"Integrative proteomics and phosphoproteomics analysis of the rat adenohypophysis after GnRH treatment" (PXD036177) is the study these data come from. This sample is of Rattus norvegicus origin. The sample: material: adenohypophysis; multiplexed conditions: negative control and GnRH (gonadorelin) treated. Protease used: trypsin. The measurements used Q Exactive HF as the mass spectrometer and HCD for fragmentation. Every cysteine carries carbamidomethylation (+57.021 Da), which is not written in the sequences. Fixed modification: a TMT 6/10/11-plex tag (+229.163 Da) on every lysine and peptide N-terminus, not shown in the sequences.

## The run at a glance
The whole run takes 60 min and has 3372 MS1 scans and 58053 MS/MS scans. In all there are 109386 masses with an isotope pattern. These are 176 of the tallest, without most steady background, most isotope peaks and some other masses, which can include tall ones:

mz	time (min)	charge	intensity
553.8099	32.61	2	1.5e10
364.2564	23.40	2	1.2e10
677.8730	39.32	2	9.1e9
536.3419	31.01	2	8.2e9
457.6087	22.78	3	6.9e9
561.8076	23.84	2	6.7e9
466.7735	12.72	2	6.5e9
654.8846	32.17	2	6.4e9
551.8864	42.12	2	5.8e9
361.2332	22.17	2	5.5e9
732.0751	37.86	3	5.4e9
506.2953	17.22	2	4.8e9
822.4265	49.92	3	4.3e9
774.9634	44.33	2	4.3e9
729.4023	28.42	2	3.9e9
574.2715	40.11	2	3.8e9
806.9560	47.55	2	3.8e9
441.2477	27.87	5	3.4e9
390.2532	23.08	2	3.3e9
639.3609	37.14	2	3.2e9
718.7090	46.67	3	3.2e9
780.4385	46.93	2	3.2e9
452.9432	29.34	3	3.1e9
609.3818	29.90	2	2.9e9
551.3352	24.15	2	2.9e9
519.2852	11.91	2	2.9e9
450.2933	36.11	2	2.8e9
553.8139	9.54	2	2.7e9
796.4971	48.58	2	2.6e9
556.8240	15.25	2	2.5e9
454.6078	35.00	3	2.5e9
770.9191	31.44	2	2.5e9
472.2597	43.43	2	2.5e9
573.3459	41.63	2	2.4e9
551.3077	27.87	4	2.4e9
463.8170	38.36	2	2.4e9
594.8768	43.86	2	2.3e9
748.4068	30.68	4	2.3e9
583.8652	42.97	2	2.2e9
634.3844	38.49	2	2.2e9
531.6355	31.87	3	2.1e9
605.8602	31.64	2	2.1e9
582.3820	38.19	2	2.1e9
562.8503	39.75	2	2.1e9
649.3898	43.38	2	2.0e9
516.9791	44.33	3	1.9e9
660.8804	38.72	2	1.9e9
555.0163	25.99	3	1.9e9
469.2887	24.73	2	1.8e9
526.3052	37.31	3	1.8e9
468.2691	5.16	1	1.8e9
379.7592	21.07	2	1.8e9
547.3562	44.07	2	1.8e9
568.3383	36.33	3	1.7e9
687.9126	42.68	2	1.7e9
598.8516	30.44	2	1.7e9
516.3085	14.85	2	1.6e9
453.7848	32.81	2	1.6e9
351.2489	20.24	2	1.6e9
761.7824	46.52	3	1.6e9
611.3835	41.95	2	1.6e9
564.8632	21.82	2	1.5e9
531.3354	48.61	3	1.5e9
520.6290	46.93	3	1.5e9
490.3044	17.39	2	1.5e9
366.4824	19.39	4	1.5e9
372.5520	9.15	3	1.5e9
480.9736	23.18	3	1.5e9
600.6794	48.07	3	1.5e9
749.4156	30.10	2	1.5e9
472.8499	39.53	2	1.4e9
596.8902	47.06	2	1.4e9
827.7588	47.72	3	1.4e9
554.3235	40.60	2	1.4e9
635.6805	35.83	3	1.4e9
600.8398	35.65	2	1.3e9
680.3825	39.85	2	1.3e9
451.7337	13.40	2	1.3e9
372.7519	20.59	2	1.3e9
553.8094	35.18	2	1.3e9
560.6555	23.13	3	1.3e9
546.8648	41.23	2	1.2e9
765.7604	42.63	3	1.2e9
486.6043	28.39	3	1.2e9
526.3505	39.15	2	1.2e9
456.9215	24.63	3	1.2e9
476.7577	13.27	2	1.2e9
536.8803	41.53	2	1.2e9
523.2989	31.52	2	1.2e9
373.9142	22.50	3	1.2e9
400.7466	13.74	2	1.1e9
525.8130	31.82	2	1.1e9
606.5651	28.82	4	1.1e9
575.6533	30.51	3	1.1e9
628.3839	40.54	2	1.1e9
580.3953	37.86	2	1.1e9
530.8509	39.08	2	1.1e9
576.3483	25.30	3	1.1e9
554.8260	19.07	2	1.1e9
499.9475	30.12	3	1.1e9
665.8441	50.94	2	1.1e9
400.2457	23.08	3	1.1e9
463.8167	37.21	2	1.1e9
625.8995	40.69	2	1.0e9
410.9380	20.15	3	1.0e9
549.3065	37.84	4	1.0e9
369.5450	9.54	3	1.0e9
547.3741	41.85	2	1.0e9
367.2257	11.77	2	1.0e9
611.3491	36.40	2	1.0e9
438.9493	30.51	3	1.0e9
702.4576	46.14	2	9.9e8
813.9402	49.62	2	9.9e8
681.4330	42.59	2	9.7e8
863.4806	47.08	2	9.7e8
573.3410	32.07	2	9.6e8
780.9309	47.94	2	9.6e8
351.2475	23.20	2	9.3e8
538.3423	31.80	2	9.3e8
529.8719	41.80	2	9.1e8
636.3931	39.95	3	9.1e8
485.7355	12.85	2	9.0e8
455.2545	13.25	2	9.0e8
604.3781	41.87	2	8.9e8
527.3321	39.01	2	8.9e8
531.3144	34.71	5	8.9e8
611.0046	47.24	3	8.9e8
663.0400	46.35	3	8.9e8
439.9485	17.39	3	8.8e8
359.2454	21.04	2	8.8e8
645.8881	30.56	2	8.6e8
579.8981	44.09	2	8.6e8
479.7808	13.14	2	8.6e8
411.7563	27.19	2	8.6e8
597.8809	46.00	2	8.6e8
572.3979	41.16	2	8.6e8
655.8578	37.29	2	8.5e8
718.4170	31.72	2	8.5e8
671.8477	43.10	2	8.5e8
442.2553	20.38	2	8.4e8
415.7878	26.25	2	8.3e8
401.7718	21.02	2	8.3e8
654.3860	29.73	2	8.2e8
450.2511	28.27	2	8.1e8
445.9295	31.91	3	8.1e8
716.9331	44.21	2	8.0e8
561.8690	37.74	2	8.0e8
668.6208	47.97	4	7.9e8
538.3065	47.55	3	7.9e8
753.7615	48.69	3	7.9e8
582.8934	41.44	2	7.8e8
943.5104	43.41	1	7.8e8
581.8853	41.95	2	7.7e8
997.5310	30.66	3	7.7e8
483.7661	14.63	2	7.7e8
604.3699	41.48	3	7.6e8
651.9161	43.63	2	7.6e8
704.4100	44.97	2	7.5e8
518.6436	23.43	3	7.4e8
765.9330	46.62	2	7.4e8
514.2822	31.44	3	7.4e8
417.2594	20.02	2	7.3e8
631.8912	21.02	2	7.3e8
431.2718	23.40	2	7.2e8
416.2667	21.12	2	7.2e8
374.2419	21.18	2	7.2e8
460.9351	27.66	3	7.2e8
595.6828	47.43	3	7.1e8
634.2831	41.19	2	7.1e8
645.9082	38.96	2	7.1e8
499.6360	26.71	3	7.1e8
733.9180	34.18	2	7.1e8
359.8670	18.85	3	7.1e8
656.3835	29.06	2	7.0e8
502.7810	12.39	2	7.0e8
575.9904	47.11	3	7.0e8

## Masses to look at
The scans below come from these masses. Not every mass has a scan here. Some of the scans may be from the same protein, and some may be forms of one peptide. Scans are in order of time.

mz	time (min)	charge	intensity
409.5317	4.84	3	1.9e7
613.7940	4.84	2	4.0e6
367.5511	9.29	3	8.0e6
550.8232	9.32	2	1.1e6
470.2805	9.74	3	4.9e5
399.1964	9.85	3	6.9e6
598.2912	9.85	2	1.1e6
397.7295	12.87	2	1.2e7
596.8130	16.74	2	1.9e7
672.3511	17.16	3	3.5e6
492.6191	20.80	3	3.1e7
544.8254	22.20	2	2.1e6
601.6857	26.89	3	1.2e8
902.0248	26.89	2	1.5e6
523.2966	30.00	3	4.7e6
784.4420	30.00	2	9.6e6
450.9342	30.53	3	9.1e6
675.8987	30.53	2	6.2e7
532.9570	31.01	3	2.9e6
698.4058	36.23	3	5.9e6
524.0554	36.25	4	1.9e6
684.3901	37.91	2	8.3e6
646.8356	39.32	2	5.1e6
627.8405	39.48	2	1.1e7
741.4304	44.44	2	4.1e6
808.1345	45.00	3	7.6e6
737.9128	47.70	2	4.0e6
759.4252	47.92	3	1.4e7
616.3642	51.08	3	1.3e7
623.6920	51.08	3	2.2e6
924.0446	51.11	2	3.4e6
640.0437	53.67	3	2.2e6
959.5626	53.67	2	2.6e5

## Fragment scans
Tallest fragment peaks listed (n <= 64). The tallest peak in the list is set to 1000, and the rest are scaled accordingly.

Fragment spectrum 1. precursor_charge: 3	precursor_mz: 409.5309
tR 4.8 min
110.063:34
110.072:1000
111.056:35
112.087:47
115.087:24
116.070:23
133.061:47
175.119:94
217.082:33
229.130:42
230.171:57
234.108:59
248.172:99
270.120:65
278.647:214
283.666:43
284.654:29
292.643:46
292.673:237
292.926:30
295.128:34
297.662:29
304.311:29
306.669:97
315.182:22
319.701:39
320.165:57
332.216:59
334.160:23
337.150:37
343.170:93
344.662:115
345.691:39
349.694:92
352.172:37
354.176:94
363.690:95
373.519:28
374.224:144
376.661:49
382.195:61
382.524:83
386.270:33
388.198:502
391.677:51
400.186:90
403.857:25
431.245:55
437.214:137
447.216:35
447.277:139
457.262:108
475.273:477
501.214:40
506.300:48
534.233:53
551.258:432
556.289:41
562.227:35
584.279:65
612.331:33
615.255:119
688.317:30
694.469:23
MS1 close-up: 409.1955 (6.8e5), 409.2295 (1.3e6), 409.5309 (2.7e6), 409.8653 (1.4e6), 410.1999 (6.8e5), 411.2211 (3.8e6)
Ranking:
#1 SGTHNM(+31.99)YR | probable, 90%
Labelled peaks: 175.119: y(1), 501.214: y(3), 615.255: y(4), 376.661: y(5)^2, 374.224: b(2), 475.273: b(3), 612.331: b(4), 306.669: b(4)^2, 363.690: b(5)^2, 457.262: b(3)-H2O, 297.662: b(4)-H2O^2, 447.277: a(3), 403.857: precursor-NH3^3, 110.072: immonium H, 112.087: immonium R-NH3, 230.171: cleaved tag

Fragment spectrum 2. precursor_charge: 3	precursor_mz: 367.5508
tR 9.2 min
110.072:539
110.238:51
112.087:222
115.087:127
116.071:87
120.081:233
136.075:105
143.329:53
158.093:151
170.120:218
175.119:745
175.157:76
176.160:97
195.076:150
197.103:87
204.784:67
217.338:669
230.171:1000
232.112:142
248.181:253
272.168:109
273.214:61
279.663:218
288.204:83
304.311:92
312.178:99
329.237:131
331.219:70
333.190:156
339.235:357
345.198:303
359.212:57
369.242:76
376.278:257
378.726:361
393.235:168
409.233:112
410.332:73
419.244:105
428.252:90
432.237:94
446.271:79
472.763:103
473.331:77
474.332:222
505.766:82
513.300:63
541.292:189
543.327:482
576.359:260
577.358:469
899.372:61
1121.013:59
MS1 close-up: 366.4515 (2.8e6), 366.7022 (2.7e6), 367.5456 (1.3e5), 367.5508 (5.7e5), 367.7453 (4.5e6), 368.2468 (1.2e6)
Ranking:
#1 DGRPLSAR | confident, 99%
Labelled peaks: 175.119: y(1), 333.190: y(3), 446.271: y(4), 543.327: y(5), 272.168: y(5)^2, 378.726: y(7)^2, 345.198: b(1), 279.663: b(3)^2, 428.252: b(6)^2, 158.093: y(1)-NH3, 541.292: b(3)-NH3, 419.244: b(6)-H2O^2, 112.087: immonium R-NH3, 230.171: cleaved tag

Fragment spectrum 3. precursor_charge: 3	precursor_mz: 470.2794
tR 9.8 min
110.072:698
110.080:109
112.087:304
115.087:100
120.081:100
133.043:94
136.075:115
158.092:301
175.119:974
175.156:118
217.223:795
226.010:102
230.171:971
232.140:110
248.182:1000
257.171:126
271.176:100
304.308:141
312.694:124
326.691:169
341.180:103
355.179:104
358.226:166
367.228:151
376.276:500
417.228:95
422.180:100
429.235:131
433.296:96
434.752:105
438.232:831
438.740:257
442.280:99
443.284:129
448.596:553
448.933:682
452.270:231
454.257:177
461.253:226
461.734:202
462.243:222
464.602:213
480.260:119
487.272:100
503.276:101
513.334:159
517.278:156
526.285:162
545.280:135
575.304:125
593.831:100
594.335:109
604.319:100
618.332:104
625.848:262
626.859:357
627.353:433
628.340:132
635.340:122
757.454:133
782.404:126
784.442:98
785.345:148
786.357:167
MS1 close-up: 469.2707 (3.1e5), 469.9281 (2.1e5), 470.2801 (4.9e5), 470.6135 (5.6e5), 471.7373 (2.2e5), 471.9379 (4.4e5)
Ranking:
#1 HREPFHK | probable, 85%
#2 other | unlikely, 15%
Labelled peaks: 376.276: y(1), 513.334: y(2), 257.171: y(2)^2, 757.454: y(4), 367.228: b(1), 326.691: b(3)^2, 517.278: b(6)^2, 434.752: y(5)-H2O^2, 635.340: b(3)-NH3, 464.602: precursor-NH3^3, 110.072: immonium H, 112.087: immonium R-NH3, 120.081: immonium F, 230.171: cleaved tag

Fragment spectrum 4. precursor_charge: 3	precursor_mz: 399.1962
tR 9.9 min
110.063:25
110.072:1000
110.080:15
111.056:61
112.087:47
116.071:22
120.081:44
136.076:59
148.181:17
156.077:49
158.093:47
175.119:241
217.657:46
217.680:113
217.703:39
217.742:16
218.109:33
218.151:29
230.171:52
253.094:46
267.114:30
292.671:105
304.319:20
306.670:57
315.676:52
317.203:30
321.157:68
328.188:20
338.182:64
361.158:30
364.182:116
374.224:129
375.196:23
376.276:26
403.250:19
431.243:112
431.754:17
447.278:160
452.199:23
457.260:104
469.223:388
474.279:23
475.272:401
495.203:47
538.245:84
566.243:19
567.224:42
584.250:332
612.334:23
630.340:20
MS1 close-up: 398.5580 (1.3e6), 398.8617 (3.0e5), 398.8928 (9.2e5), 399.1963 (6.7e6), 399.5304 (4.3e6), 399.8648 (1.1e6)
Against scan 1, the neutral mass is about 31.00 Da lighter. The peaks in common include scan 1's b(2), b(3), b(4), b(4)^2 and y(1). Moved by the same mass, divided by the ion's charge: that scan's y(4) to 584.250, y(5)^2 to 361.158.
Ranking:
#1 SGTHN(+0.98)MYR | confident, 99%
Labelled peaks: 175.119: y(1), 338.182: y(2), 469.223: y(3), 584.250: y(4), 361.158: y(5)^2, 317.203: b(1), 374.224: b(2), 475.272: b(3), 612.334: b(4), 306.670: b(4)^2, 364.182: b(5)^2, 158.093: y(1)-NH3, 321.157: y(2)-NH3, 452.199: y(3)-NH3, 566.243: y(4)-H2O, 567.224: y(4)-NH3, 457.260: b(3)-H2O, 447.278: a(3), 253.094: int. HN(+0.98), 110.072: immonium H, 112.087: immonium R-NH3, 136.076: immonium Y, 230.171: cleaved tag

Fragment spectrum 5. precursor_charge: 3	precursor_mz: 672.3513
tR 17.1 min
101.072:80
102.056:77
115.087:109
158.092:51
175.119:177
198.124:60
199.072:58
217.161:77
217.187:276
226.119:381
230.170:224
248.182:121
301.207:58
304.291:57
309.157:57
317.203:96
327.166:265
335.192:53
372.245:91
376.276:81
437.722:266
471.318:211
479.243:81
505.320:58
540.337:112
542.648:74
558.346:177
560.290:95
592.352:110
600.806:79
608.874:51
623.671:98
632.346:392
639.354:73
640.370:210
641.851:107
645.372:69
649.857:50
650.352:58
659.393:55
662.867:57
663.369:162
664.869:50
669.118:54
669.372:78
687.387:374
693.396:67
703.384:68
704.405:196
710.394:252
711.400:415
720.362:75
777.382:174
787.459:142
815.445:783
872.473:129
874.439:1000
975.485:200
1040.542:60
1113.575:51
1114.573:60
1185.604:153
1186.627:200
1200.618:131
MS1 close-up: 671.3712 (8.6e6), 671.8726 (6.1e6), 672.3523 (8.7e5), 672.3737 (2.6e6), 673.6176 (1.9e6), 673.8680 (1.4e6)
Ranking:
#1 AAVSEQPQTPGGSQATTR | confident, 99%
Labelled peaks: 175.119: y(1), 720.362: y(7), 777.382: y(8), 874.439: y(9), 437.722: y(9)^2, 975.485: y(10), 600.806: y(12)^2, 301.207: b(1), 372.245: b(2), 471.318: b(3), 558.346: b(4), 687.387: b(5), 815.445: b(6), 1040.542: b(8), 158.092: y(1)-NH3, 479.243: y(10)-H2O^2, 540.337: b(4)-H2O, 669.372: b(5)-H2O, 659.393: a(5), 198.124: int. QP-CO, 226.119: int. QP, 309.157: int. PQT-H2O, 327.166: int. PQT, 101.072: immonium Q, 102.056: immonium E, 230.170: cleaved tag
Probably mixed in: STVDAPAPAAGR/2 at m/z 671.37, with 632.346: b(4), 639.354: y(7), 703.384: b(5), 710.394: y(8)

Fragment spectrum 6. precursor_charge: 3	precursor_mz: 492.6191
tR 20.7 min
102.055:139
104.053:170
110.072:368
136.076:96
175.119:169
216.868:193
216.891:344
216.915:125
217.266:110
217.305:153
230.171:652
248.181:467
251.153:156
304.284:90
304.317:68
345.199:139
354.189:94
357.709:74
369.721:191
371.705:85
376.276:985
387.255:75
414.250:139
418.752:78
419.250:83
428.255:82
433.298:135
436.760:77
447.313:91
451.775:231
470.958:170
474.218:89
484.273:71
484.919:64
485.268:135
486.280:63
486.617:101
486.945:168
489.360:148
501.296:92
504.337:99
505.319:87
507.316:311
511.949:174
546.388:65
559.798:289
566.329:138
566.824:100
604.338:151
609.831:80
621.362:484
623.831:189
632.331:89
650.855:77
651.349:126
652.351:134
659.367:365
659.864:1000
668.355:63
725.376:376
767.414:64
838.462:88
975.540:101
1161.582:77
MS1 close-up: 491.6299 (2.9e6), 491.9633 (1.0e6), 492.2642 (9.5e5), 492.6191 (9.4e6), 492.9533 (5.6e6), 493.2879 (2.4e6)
Ranking:
#1 DRPSGINMK | confident, 99%
Labelled peaks: 376.276: y(1), 507.316: y(2), 621.362: y(3), 975.540: y(7), 566.329: y(8)^2, 345.199: b(1), 501.296: b(2), 251.153: b(2)^2, 371.705: b(5)^2, 428.255: b(6)^2, 485.268: b(7)^2, 604.338: y(3)-NH3, 484.273: b(2)-NH3, 668.355: b(4)-NH3, 725.376: b(5)-NH3, 838.462: b(6)-NH3, 419.250: b(6)-H2O^2, 486.617: precursor-H2O^3, 486.945: precursor-NH3^3, 104.053: immonium M, 230.171: cleaved tag

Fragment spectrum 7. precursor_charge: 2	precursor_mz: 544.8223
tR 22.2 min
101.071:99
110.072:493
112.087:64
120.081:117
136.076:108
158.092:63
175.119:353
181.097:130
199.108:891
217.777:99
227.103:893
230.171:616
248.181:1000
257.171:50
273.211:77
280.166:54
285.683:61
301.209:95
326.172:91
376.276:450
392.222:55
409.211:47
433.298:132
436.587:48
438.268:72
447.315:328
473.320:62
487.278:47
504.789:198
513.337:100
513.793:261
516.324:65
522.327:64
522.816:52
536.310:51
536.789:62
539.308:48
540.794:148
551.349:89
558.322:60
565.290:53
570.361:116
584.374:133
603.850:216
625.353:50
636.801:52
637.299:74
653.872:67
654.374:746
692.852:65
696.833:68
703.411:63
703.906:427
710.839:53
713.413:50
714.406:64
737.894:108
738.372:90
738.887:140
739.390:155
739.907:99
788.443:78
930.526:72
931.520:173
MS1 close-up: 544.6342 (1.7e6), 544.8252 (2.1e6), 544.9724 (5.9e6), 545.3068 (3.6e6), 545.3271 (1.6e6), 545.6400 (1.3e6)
Ranking:
#1 AHLYSLR | probable, 85%
#2 other | unlikely, 15%
Labelled peaks: 175.119: y(1), 788.443: y(6), 301.209: b(1), 438.268: b(2), 551.349: b(3), 714.406: b(4), 158.092: y(1)-NH3, 392.222: b(5)-H2O^2, 273.211: a(1), 536.310: precursor-NH3^2, 110.072: immonium H, 112.087: immonium R-NH3, 136.076: immonium Y, 230.171: cleaved tag

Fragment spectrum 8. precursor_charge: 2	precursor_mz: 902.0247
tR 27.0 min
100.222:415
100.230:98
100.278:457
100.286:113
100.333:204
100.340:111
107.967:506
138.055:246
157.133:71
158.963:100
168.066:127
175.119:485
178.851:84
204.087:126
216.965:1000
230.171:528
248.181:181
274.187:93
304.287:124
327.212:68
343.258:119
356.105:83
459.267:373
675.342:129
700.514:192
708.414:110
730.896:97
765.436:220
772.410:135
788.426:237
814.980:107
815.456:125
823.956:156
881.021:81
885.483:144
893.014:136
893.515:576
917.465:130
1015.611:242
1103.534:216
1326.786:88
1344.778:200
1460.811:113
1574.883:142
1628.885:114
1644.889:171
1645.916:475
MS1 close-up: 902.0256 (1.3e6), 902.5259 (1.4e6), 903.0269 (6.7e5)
Ranking:
#1 IKGEELSEANVR | confident, 99%
Labelled peaks: 175.119: y(1), 274.187: y(2), 459.267: y(4), 675.342: y(6), 788.426: y(7), 917.465: y(8), 1103.534: y(10), 1460.811: y(11), 730.896: y(11)^2, 343.258: b(1), 700.514: b(2), 1015.611: b(5), 1344.778: b(8), 708.414: b(9)^2, 765.436: b(10)^2, 814.980: b(11)^2, 1326.786: b(8)-H2O, 893.014: precursor-H2O^2, 893.515: precursor-NH3^2, 230.171: cleaved tag

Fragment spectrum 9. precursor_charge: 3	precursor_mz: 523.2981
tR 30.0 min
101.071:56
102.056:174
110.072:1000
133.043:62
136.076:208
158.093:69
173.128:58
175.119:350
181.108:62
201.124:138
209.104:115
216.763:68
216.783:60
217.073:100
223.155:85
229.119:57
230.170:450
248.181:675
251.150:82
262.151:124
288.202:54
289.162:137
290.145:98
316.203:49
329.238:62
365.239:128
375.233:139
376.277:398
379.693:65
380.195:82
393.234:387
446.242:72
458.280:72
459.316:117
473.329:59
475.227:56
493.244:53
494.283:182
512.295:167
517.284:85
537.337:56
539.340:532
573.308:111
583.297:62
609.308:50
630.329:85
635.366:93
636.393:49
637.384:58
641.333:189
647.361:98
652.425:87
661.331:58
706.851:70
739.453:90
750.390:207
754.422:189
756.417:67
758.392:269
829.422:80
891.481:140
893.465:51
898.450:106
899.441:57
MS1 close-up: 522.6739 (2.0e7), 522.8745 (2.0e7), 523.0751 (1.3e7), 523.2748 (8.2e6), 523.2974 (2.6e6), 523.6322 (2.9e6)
Ranking:
#1 VEDGQASLYK | confident, 99%
Labelled peaks: 376.277: y(1), 539.340: y(2), 652.425: y(3), 739.453: y(4), 329.238: b(1), 458.280: b(2), 573.308: b(3), 630.329: b(4), 758.392: b(5), 829.422: b(6), 898.450: b(7)-H2O, 899.441: b(7)-NH3, 517.284: precursor-H2O^3, 101.071: immonium Q, 102.056: immonium E, 136.076: immonium Y, 230.170: cleaved tag

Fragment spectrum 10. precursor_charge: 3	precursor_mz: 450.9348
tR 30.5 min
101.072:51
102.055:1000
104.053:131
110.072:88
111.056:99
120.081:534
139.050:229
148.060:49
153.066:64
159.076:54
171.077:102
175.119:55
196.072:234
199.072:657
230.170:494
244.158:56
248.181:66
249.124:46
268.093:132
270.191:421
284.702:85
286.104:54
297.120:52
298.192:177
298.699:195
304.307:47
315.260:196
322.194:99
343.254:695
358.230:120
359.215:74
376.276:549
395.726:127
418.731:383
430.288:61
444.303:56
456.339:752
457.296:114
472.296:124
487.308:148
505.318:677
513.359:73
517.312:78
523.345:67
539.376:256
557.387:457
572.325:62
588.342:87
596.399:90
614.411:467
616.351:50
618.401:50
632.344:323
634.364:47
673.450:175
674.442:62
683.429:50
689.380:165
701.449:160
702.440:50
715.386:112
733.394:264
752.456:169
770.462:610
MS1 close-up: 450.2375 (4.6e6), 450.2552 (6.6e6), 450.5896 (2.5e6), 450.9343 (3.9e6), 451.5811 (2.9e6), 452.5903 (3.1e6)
Ranking:
#1 SLSDTIEK | probable, 95%
Labelled peaks: 376.276: y(1), 505.318: y(2), 618.401: y(3), 430.288: b(2), 632.344: b(4), 733.394: b(5), 487.308: y(2)-H2O, 244.158: y(2)-H2O^2, 715.386: b(5)-H2O, 102.055: immonium E, 230.170: cleaved tag

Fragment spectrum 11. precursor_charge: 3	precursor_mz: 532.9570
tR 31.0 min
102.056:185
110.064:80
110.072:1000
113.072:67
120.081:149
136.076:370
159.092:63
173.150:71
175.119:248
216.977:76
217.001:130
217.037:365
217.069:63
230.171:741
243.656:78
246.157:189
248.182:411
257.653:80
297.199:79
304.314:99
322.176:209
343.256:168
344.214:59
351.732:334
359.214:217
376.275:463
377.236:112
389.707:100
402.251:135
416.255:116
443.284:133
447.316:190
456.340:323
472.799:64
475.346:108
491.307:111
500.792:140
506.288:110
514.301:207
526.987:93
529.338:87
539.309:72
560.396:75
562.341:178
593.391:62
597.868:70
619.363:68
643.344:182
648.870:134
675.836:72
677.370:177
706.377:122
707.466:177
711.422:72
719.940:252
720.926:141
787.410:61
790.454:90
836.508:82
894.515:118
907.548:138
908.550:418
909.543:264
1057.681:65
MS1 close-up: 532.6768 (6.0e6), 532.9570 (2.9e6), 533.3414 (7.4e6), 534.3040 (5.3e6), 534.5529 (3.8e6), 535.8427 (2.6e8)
Ranking:
#1 FHEYLDADK as its M+1 isotope | confident, 99%
Labelled peaks: 376.275: y(1), 491.307: y(2), 246.157: y(2)^2, 562.341: y(3), 677.370: y(4), 790.454: y(5), 377.236: b(1), 514.301: b(2), 257.653: b(2)^2, 643.344: b(3), 322.176: b(3)^2, 102.056: immonium E, 110.072: immonium H, 120.081: immonium F, 136.076: immonium Y, 230.171: cleaved tag

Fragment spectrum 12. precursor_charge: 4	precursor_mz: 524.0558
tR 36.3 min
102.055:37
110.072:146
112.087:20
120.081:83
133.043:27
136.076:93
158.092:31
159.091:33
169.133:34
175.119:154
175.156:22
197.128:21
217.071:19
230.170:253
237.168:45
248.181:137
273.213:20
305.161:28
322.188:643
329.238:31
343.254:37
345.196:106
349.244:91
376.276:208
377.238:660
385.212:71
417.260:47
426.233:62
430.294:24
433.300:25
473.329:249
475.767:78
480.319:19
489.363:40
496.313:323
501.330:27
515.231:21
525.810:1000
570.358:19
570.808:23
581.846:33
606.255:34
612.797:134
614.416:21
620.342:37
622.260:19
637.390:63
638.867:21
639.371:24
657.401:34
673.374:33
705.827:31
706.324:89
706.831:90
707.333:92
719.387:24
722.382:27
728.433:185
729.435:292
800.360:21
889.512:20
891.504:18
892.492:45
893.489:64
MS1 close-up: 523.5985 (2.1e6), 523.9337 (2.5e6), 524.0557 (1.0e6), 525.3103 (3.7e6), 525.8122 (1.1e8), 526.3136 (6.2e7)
Ranking:
#1 IQDHQVVINCAIPK | probable, 90%
Labelled peaks: 376.276: y(1), 473.329: y(2), 237.168: y(2)^2, 343.254: b(1), 426.233: b(5)^2, 475.767: b(6)^2, 581.846: b(8)^2, 638.867: b(9)^2, 110.072: immonium H, 133.043: immonium C(cam), 230.170: cleaved tag, 639.371: b(9)^2+i

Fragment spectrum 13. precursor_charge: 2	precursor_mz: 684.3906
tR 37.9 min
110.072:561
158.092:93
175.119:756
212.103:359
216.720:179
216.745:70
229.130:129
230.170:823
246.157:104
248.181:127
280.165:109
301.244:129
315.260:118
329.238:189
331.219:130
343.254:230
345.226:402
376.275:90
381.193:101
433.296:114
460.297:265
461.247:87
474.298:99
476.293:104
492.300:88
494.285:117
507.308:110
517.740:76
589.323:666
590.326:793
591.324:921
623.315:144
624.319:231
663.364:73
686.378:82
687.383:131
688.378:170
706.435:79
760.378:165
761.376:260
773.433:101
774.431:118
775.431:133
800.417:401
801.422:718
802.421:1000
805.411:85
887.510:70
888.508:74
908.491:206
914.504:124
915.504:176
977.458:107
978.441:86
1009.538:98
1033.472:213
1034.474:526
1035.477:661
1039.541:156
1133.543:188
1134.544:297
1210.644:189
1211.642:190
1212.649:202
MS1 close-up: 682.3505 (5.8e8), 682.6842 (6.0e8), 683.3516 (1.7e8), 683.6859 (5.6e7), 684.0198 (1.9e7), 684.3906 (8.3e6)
Ranking:
#1 VYTLSDTIAR | confident, 99%
Labelled peaks: 175.119: y(1), 246.157: y(2), 775.431: y(7), 1039.541: y(9), 329.238: b(1), 492.300: b(2), 706.435: b(4), 908.491: b(6), 1009.538: b(7), 158.092: y(1)-NH3, 229.130: y(2)-NH3, 474.298: b(2)-H2O, 301.244: a(1), 230.170: cleaved tag

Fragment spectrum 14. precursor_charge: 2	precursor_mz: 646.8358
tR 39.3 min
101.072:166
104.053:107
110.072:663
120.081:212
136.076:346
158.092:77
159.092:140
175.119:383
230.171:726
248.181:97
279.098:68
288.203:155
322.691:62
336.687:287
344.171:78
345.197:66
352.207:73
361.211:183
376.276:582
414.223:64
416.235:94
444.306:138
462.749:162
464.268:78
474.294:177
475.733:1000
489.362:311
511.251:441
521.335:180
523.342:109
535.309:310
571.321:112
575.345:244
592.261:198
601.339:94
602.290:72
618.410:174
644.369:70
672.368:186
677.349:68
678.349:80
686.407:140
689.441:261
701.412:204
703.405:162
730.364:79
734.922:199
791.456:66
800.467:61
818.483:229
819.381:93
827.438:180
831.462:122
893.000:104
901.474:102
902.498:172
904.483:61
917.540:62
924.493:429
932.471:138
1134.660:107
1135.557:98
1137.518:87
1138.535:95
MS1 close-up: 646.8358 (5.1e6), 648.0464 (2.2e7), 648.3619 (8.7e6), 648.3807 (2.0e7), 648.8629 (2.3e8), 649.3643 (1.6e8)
Ranking:
#1 SCDLGGLWR | probable, 90%
Labelled peaks: 175.119: y(1), 701.412: y(6), 592.261: b(3), 819.381: b(6), 932.471: b(7), 158.092: y(1)-NH3, 344.171: y(2)-NH3, 904.483: a(7), 159.092: immonium W, 230.171: cleaved tag

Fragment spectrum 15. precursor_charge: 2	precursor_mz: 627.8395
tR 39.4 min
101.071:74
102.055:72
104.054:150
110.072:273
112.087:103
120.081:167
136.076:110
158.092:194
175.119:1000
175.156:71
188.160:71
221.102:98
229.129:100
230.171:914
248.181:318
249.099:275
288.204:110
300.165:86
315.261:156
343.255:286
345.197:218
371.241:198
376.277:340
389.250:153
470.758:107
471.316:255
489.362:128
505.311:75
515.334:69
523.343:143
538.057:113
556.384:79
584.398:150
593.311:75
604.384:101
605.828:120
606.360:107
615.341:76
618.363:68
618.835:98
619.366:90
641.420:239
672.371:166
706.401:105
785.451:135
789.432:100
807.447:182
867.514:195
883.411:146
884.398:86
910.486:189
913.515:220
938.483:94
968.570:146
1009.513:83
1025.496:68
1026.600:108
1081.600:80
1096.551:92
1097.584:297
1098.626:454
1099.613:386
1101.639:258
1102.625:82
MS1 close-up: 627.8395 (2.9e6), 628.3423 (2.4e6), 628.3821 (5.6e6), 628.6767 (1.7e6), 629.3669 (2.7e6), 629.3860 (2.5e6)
Ranking:
#1 DFTLTMAAR | confident, 99%
Labelled peaks: 175.119: y(1), 910.486: y(8), 345.197: b(1), 593.311: b(3), 706.401: b(4), 807.447: b(5), 938.483: b(6), 1009.513: b(7), 158.092: y(1)-NH3, 229.129: y(2)-NH3, 300.165: y(3)-NH3, 789.432: b(5)-H2O, 618.835: precursor-H2O^2, 104.054: immonium M, 112.087: immonium R-NH3, 120.081: immonium F, 230.171: cleaved tag
Probably mixed in: LQLGPETLR/2 at m/z 628.38, with 288.204: y(2), 389.250: y(3), 471.316: b(2), 584.398: b(3), 641.420: b(4), 672.371: y(6), 785.451: y(7), 867.514: b(6), 913.515: y(8)

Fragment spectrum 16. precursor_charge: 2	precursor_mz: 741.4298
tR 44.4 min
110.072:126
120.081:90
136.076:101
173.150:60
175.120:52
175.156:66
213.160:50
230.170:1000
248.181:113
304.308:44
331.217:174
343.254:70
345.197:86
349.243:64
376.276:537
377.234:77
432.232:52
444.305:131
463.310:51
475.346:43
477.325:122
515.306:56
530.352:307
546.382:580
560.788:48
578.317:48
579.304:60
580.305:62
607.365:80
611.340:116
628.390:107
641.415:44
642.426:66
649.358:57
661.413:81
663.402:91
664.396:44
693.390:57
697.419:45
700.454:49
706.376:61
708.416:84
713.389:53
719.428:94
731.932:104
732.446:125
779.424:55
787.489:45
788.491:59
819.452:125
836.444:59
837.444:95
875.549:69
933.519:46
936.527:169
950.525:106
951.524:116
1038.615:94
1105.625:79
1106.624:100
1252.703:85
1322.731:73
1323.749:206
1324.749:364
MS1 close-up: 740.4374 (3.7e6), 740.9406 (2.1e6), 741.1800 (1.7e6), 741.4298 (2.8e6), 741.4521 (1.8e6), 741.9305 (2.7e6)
Ranking:
#1 FGGSAGLWTK | confident, 99%
Labelled peaks: 376.276: y(1), 477.325: y(2), 663.402: y(3), 1105.625: y(9), 377.234: b(1), 578.317: b(4), 649.358: b(5), 706.376: b(6), 819.452: b(7), 349.243: a(1), 120.081: immonium F, 230.170: cleaved tag, 1106.624: y(9)+i
Probably mixed in: TIYTIDGLK/2 at m/z 741.45, with 444.305: b(2), 546.382: y(3), 607.365: b(3), 661.413: y(4), 708.416: b(4), 875.549: y(6), 936.527: b(6)

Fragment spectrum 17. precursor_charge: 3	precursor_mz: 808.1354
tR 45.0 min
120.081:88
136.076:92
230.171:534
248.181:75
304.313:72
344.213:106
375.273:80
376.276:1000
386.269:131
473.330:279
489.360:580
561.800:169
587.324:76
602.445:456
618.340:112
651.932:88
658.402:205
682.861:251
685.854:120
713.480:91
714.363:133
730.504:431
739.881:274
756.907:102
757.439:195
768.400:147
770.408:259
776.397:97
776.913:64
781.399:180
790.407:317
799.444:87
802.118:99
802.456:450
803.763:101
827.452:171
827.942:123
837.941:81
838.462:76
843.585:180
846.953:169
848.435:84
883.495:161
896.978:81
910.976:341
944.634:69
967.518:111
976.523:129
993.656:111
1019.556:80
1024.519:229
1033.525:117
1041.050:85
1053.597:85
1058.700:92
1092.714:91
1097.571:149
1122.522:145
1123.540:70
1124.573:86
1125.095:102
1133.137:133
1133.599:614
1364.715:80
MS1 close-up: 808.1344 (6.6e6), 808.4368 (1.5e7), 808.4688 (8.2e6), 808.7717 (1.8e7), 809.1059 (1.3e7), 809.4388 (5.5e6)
Ranking:
#1 RPPGGAGGGGELENTLQLIK | confident, 99%
Labelled peaks: 376.276: y(1), 489.360: y(2), 602.445: y(3), 730.504: y(4), 843.585: y(5), 944.634: y(6), 386.269: b(1), 561.800: b(11)^2, 618.340: b(12)^2, 1364.715: b(13), 682.861: b(13)^2, 739.881: b(14)^2, 790.407: b(15)^2, 846.953: b(16)^2, 910.976: b(17)^2, 967.518: b(18)^2, 713.480: y(4)-NH3, 976.523: b(10)-NH3, 781.399: b(15)-H2O^2, 837.941: b(16)-H2O^2, 802.456: precursor-NH3^3, 230.171: cleaved tag

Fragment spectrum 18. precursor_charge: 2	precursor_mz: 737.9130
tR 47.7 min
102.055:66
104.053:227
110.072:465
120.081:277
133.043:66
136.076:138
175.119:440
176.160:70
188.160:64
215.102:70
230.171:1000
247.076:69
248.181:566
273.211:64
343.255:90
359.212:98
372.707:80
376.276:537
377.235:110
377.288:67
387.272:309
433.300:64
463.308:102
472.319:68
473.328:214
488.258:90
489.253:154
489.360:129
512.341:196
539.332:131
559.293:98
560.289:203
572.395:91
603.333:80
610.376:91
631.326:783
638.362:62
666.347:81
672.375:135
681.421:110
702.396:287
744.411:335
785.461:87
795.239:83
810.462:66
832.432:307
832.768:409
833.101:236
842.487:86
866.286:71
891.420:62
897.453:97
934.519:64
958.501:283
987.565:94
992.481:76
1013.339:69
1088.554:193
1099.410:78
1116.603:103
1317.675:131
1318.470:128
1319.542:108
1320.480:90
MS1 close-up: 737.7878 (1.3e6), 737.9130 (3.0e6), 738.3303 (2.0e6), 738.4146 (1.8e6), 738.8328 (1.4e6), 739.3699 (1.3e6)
Ranking:
#1 EEALLGMDLVR | confident, 99%
Labelled peaks: 175.119: y(1), 387.272: y(3), 987.565: y(9), 1116.603: y(10), 359.212: b(1), 488.258: b(2), 559.293: b(3), 672.375: b(4), 785.461: b(5), 842.487: b(6), 1088.554: b(8), 102.055: immonium E, 104.053: immonium M, 230.171: cleaved tag

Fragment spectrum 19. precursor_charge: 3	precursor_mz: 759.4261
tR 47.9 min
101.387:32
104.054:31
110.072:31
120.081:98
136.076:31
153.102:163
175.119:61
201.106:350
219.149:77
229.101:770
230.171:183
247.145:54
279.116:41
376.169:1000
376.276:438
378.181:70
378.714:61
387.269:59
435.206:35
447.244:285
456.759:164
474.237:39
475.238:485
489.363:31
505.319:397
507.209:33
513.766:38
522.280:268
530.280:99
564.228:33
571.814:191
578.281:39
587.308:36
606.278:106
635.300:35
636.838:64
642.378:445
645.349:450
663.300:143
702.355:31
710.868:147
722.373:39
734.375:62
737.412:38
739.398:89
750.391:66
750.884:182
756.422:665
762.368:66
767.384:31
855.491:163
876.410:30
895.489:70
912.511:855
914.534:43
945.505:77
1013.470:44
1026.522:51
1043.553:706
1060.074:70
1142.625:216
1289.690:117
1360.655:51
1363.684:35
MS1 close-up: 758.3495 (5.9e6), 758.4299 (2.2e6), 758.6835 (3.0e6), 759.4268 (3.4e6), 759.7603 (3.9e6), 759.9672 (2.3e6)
Compared with scan 18, the neutral mass is about 801.45 Da heavier. Shared peaks include that scan's y(1) and y(3). Shifted by that mass: that scan's b(2) to 1289.690 (b(7) here).
Ranking:
#1 EDISKEEALLGMDLVR | probable, 90%
Labelled peaks: 175.119: y(1), 387.269: y(3), 474.237: b(2), 1289.690: b(7), 645.349: b(7)^2, 737.412: b(9)^2, 945.505: b(13)^2, 1142.625: b(6)-H2O, 636.838: b(7)-NH3^2, 104.054: immonium M, 230.171: cleaved tag

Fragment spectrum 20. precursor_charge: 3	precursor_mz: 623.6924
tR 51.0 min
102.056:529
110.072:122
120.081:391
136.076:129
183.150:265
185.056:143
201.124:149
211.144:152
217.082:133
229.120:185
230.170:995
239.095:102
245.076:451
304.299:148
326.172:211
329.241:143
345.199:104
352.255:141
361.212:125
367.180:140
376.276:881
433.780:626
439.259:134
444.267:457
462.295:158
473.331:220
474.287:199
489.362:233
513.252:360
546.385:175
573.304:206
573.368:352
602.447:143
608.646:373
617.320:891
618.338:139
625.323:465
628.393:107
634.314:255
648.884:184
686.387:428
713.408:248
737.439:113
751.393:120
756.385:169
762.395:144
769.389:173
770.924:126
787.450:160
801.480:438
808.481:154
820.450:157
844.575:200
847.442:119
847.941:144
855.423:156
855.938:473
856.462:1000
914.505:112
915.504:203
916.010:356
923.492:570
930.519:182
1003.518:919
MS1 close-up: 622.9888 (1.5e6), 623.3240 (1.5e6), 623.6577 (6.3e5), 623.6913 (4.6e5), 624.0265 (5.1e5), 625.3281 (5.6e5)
Ranking:
#1 VDELTTDLEILK and a sodium ion in place of a proton (+21.982 Da), position not fixed by the fragments | probable, 90%
Labelled peaks: 376.276: y(1), 489.362: y(2), 602.447: y(3), 433.780: y(5)^2, 648.884: y(9)^2, 713.408: y(10)^2, 770.924: y(11)^2, 329.241: b(1), 444.267: b(2), 573.304: b(3), 686.387: b(4), 787.450: b(5), 1003.518: b(7), 762.395: y(11)-NH3^2, 102.056: immonium E, 230.170: cleaved tag

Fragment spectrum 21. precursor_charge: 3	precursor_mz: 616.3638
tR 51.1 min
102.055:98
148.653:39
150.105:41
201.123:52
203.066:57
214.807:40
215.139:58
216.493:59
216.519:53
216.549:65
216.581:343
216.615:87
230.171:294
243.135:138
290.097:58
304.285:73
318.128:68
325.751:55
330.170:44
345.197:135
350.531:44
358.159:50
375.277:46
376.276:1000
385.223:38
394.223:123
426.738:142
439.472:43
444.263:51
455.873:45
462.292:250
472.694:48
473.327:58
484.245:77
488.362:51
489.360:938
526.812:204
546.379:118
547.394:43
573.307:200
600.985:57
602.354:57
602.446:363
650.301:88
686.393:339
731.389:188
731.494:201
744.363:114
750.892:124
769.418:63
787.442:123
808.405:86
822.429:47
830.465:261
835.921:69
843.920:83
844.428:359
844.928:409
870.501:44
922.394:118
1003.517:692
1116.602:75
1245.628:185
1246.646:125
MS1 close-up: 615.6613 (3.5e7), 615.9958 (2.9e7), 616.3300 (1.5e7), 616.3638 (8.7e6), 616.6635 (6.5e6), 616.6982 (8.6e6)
Relative to scan 20, this peptide measures about 21.99 Da lighter. Shared peaks include scan 20's b(2), b(3), b(4), b(5), b(7), y(1), y(2) and y(3).
Ranking:
#1 VDELTTDLEILK | confident, 98%
Labelled peaks: 376.276: y(1), 489.360: y(2), 602.446: y(3), 731.494: y(4), 444.263: b(2), 573.307: b(3), 686.393: b(4), 787.442: b(5), 1003.517: b(7), 1116.602: b(8), 215.139: int. LT, 243.135: int. EL, 318.128: int. TTD, 358.159: int. DEL, 102.055: immonium E, 230.171: cleaved tag

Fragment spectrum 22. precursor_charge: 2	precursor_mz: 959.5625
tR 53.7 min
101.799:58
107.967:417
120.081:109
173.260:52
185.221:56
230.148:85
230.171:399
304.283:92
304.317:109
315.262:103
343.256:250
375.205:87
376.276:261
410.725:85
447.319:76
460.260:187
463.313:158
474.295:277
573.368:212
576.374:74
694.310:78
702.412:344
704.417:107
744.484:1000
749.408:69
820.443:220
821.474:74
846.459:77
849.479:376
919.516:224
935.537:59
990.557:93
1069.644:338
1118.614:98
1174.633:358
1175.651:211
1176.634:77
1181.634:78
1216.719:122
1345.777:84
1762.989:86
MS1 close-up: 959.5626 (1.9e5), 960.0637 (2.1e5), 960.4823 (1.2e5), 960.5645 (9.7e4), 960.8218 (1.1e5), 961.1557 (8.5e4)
Ranking:
#1 LMVEFPLDPALSK | confident, 99%
Labelled peaks: 376.276: y(1), 463.313: y(2), 744.484: y(5), 1069.644: y(8), 1216.719: y(9), 1345.777: y(10), 343.256: b(1), 474.295: b(2), 573.368: b(3), 702.412: b(4), 849.479: b(5), 1174.633: b(8), 315.262: a(1), 120.081: immonium F, 230.171: cleaved tag

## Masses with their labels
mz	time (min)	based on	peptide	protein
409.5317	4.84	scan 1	SGTHNM(+31.99)YR	Rpl18a
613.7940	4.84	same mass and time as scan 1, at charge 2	SGTHNM(+31.99)YR	Rpl18a
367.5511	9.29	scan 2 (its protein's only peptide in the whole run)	DGRPLSAR	Lmbrd1 (rests on one peptide)
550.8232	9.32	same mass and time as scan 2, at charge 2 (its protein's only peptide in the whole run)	DGRPLSAR	Lmbrd1 (rests on one peptide)
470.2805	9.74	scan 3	HREPFHK	Lars2
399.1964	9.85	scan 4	SGTHN(+0.98)MYR	Rpl18a
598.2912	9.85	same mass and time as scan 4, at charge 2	SGTHN(+0.98)MYR	Rpl18a
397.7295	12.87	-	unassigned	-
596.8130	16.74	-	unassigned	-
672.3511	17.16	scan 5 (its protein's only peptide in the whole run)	AAVSEQPQTPGGSQATTR	Lad1 (rests on one peptide)
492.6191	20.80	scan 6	DRPSGINMK	Scrn3
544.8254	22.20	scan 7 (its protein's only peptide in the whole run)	AHLYSLR	Loxl1 (rests on one peptide)
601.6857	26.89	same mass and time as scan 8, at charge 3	IKGEELSEANVR	Dctn1
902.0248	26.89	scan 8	IKGEELSEANVR	Dctn1
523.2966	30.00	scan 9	VEDGQASLYK	Fmo1
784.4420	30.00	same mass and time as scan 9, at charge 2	VEDGQASLYK	Fmo1
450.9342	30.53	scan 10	SLSDTIEK	Dctn1
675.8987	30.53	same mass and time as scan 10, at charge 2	SLSDTIEK	Dctn1
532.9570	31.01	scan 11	FHEYLDADK as its M+1 isotope	Dus3l
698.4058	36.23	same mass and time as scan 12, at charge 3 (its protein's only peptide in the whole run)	IQDHQVVINCAIPK	Enah (rests on one peptide)
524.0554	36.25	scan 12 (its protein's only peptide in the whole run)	IQDHQVVINCAIPK	Enah (rests on one peptide)
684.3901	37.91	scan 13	VYTLSDTIAR	Lars2
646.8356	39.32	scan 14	SCDLGGLWR	Fmo1
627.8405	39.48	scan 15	DFTLTMAAR	Olfml3
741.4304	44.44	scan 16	FGGSAGLWTK	Olfml3
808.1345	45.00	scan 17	RPPGGAGGGGELENTLQLIK	Olfml3
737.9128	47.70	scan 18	EEALLGMDLVR	Scrn3
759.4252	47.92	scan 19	EDISKEEALLGMDLVR	Scrn3
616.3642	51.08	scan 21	VDELTTDLEILK	Dctn1
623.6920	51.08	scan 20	VDELTTDLEILK, carrying a sodium ion in place of a proton (+21.982 Da) at an undetermined site	Dctn1
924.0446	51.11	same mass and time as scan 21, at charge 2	VDELTTDLEILK	Dctn1
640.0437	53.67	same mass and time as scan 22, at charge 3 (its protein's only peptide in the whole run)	LMVEFPLDPALSK	Dhx38 (rests on one peptide)
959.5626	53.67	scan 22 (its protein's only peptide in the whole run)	LMVEFPLDPALSK	Dhx38 (rests on one peptide)

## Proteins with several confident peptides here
- Scans 3 and 13: 2 peptides of leucine--tRNA ligase (Lars2, A0A8I5ZU78). These scans cover residues 103-112 and 585-591 of its 902 residues.
- Scans 6, 18 and 19: 3 peptides of Secernin 3 (Scrn3, A0A0G2K189). These scans cover residues 99-114 and 263-271 of its 418 residues.
- Scans 8, 10, 20 and 21: 3 peptides of Dynactin subunit 1 (Dctn1, P28023). These scans cover residues 331-342, 960-971 and 1196-1203 of its 1280 residues.
- Scans 9 and 14: 2 peptides of Flavin-containing monooxygenase 1 (Fmo1, P36365). These scans cover residues 34-42 and 345-354 of its 532 residues.
- Scans 15, 16 and 17: 3 peptides of Olfactomedin-like protein 3 (Olfml3, B0BNI5). These scans cover residues 151-160, 188-196 and 224-243 of its 406 residues.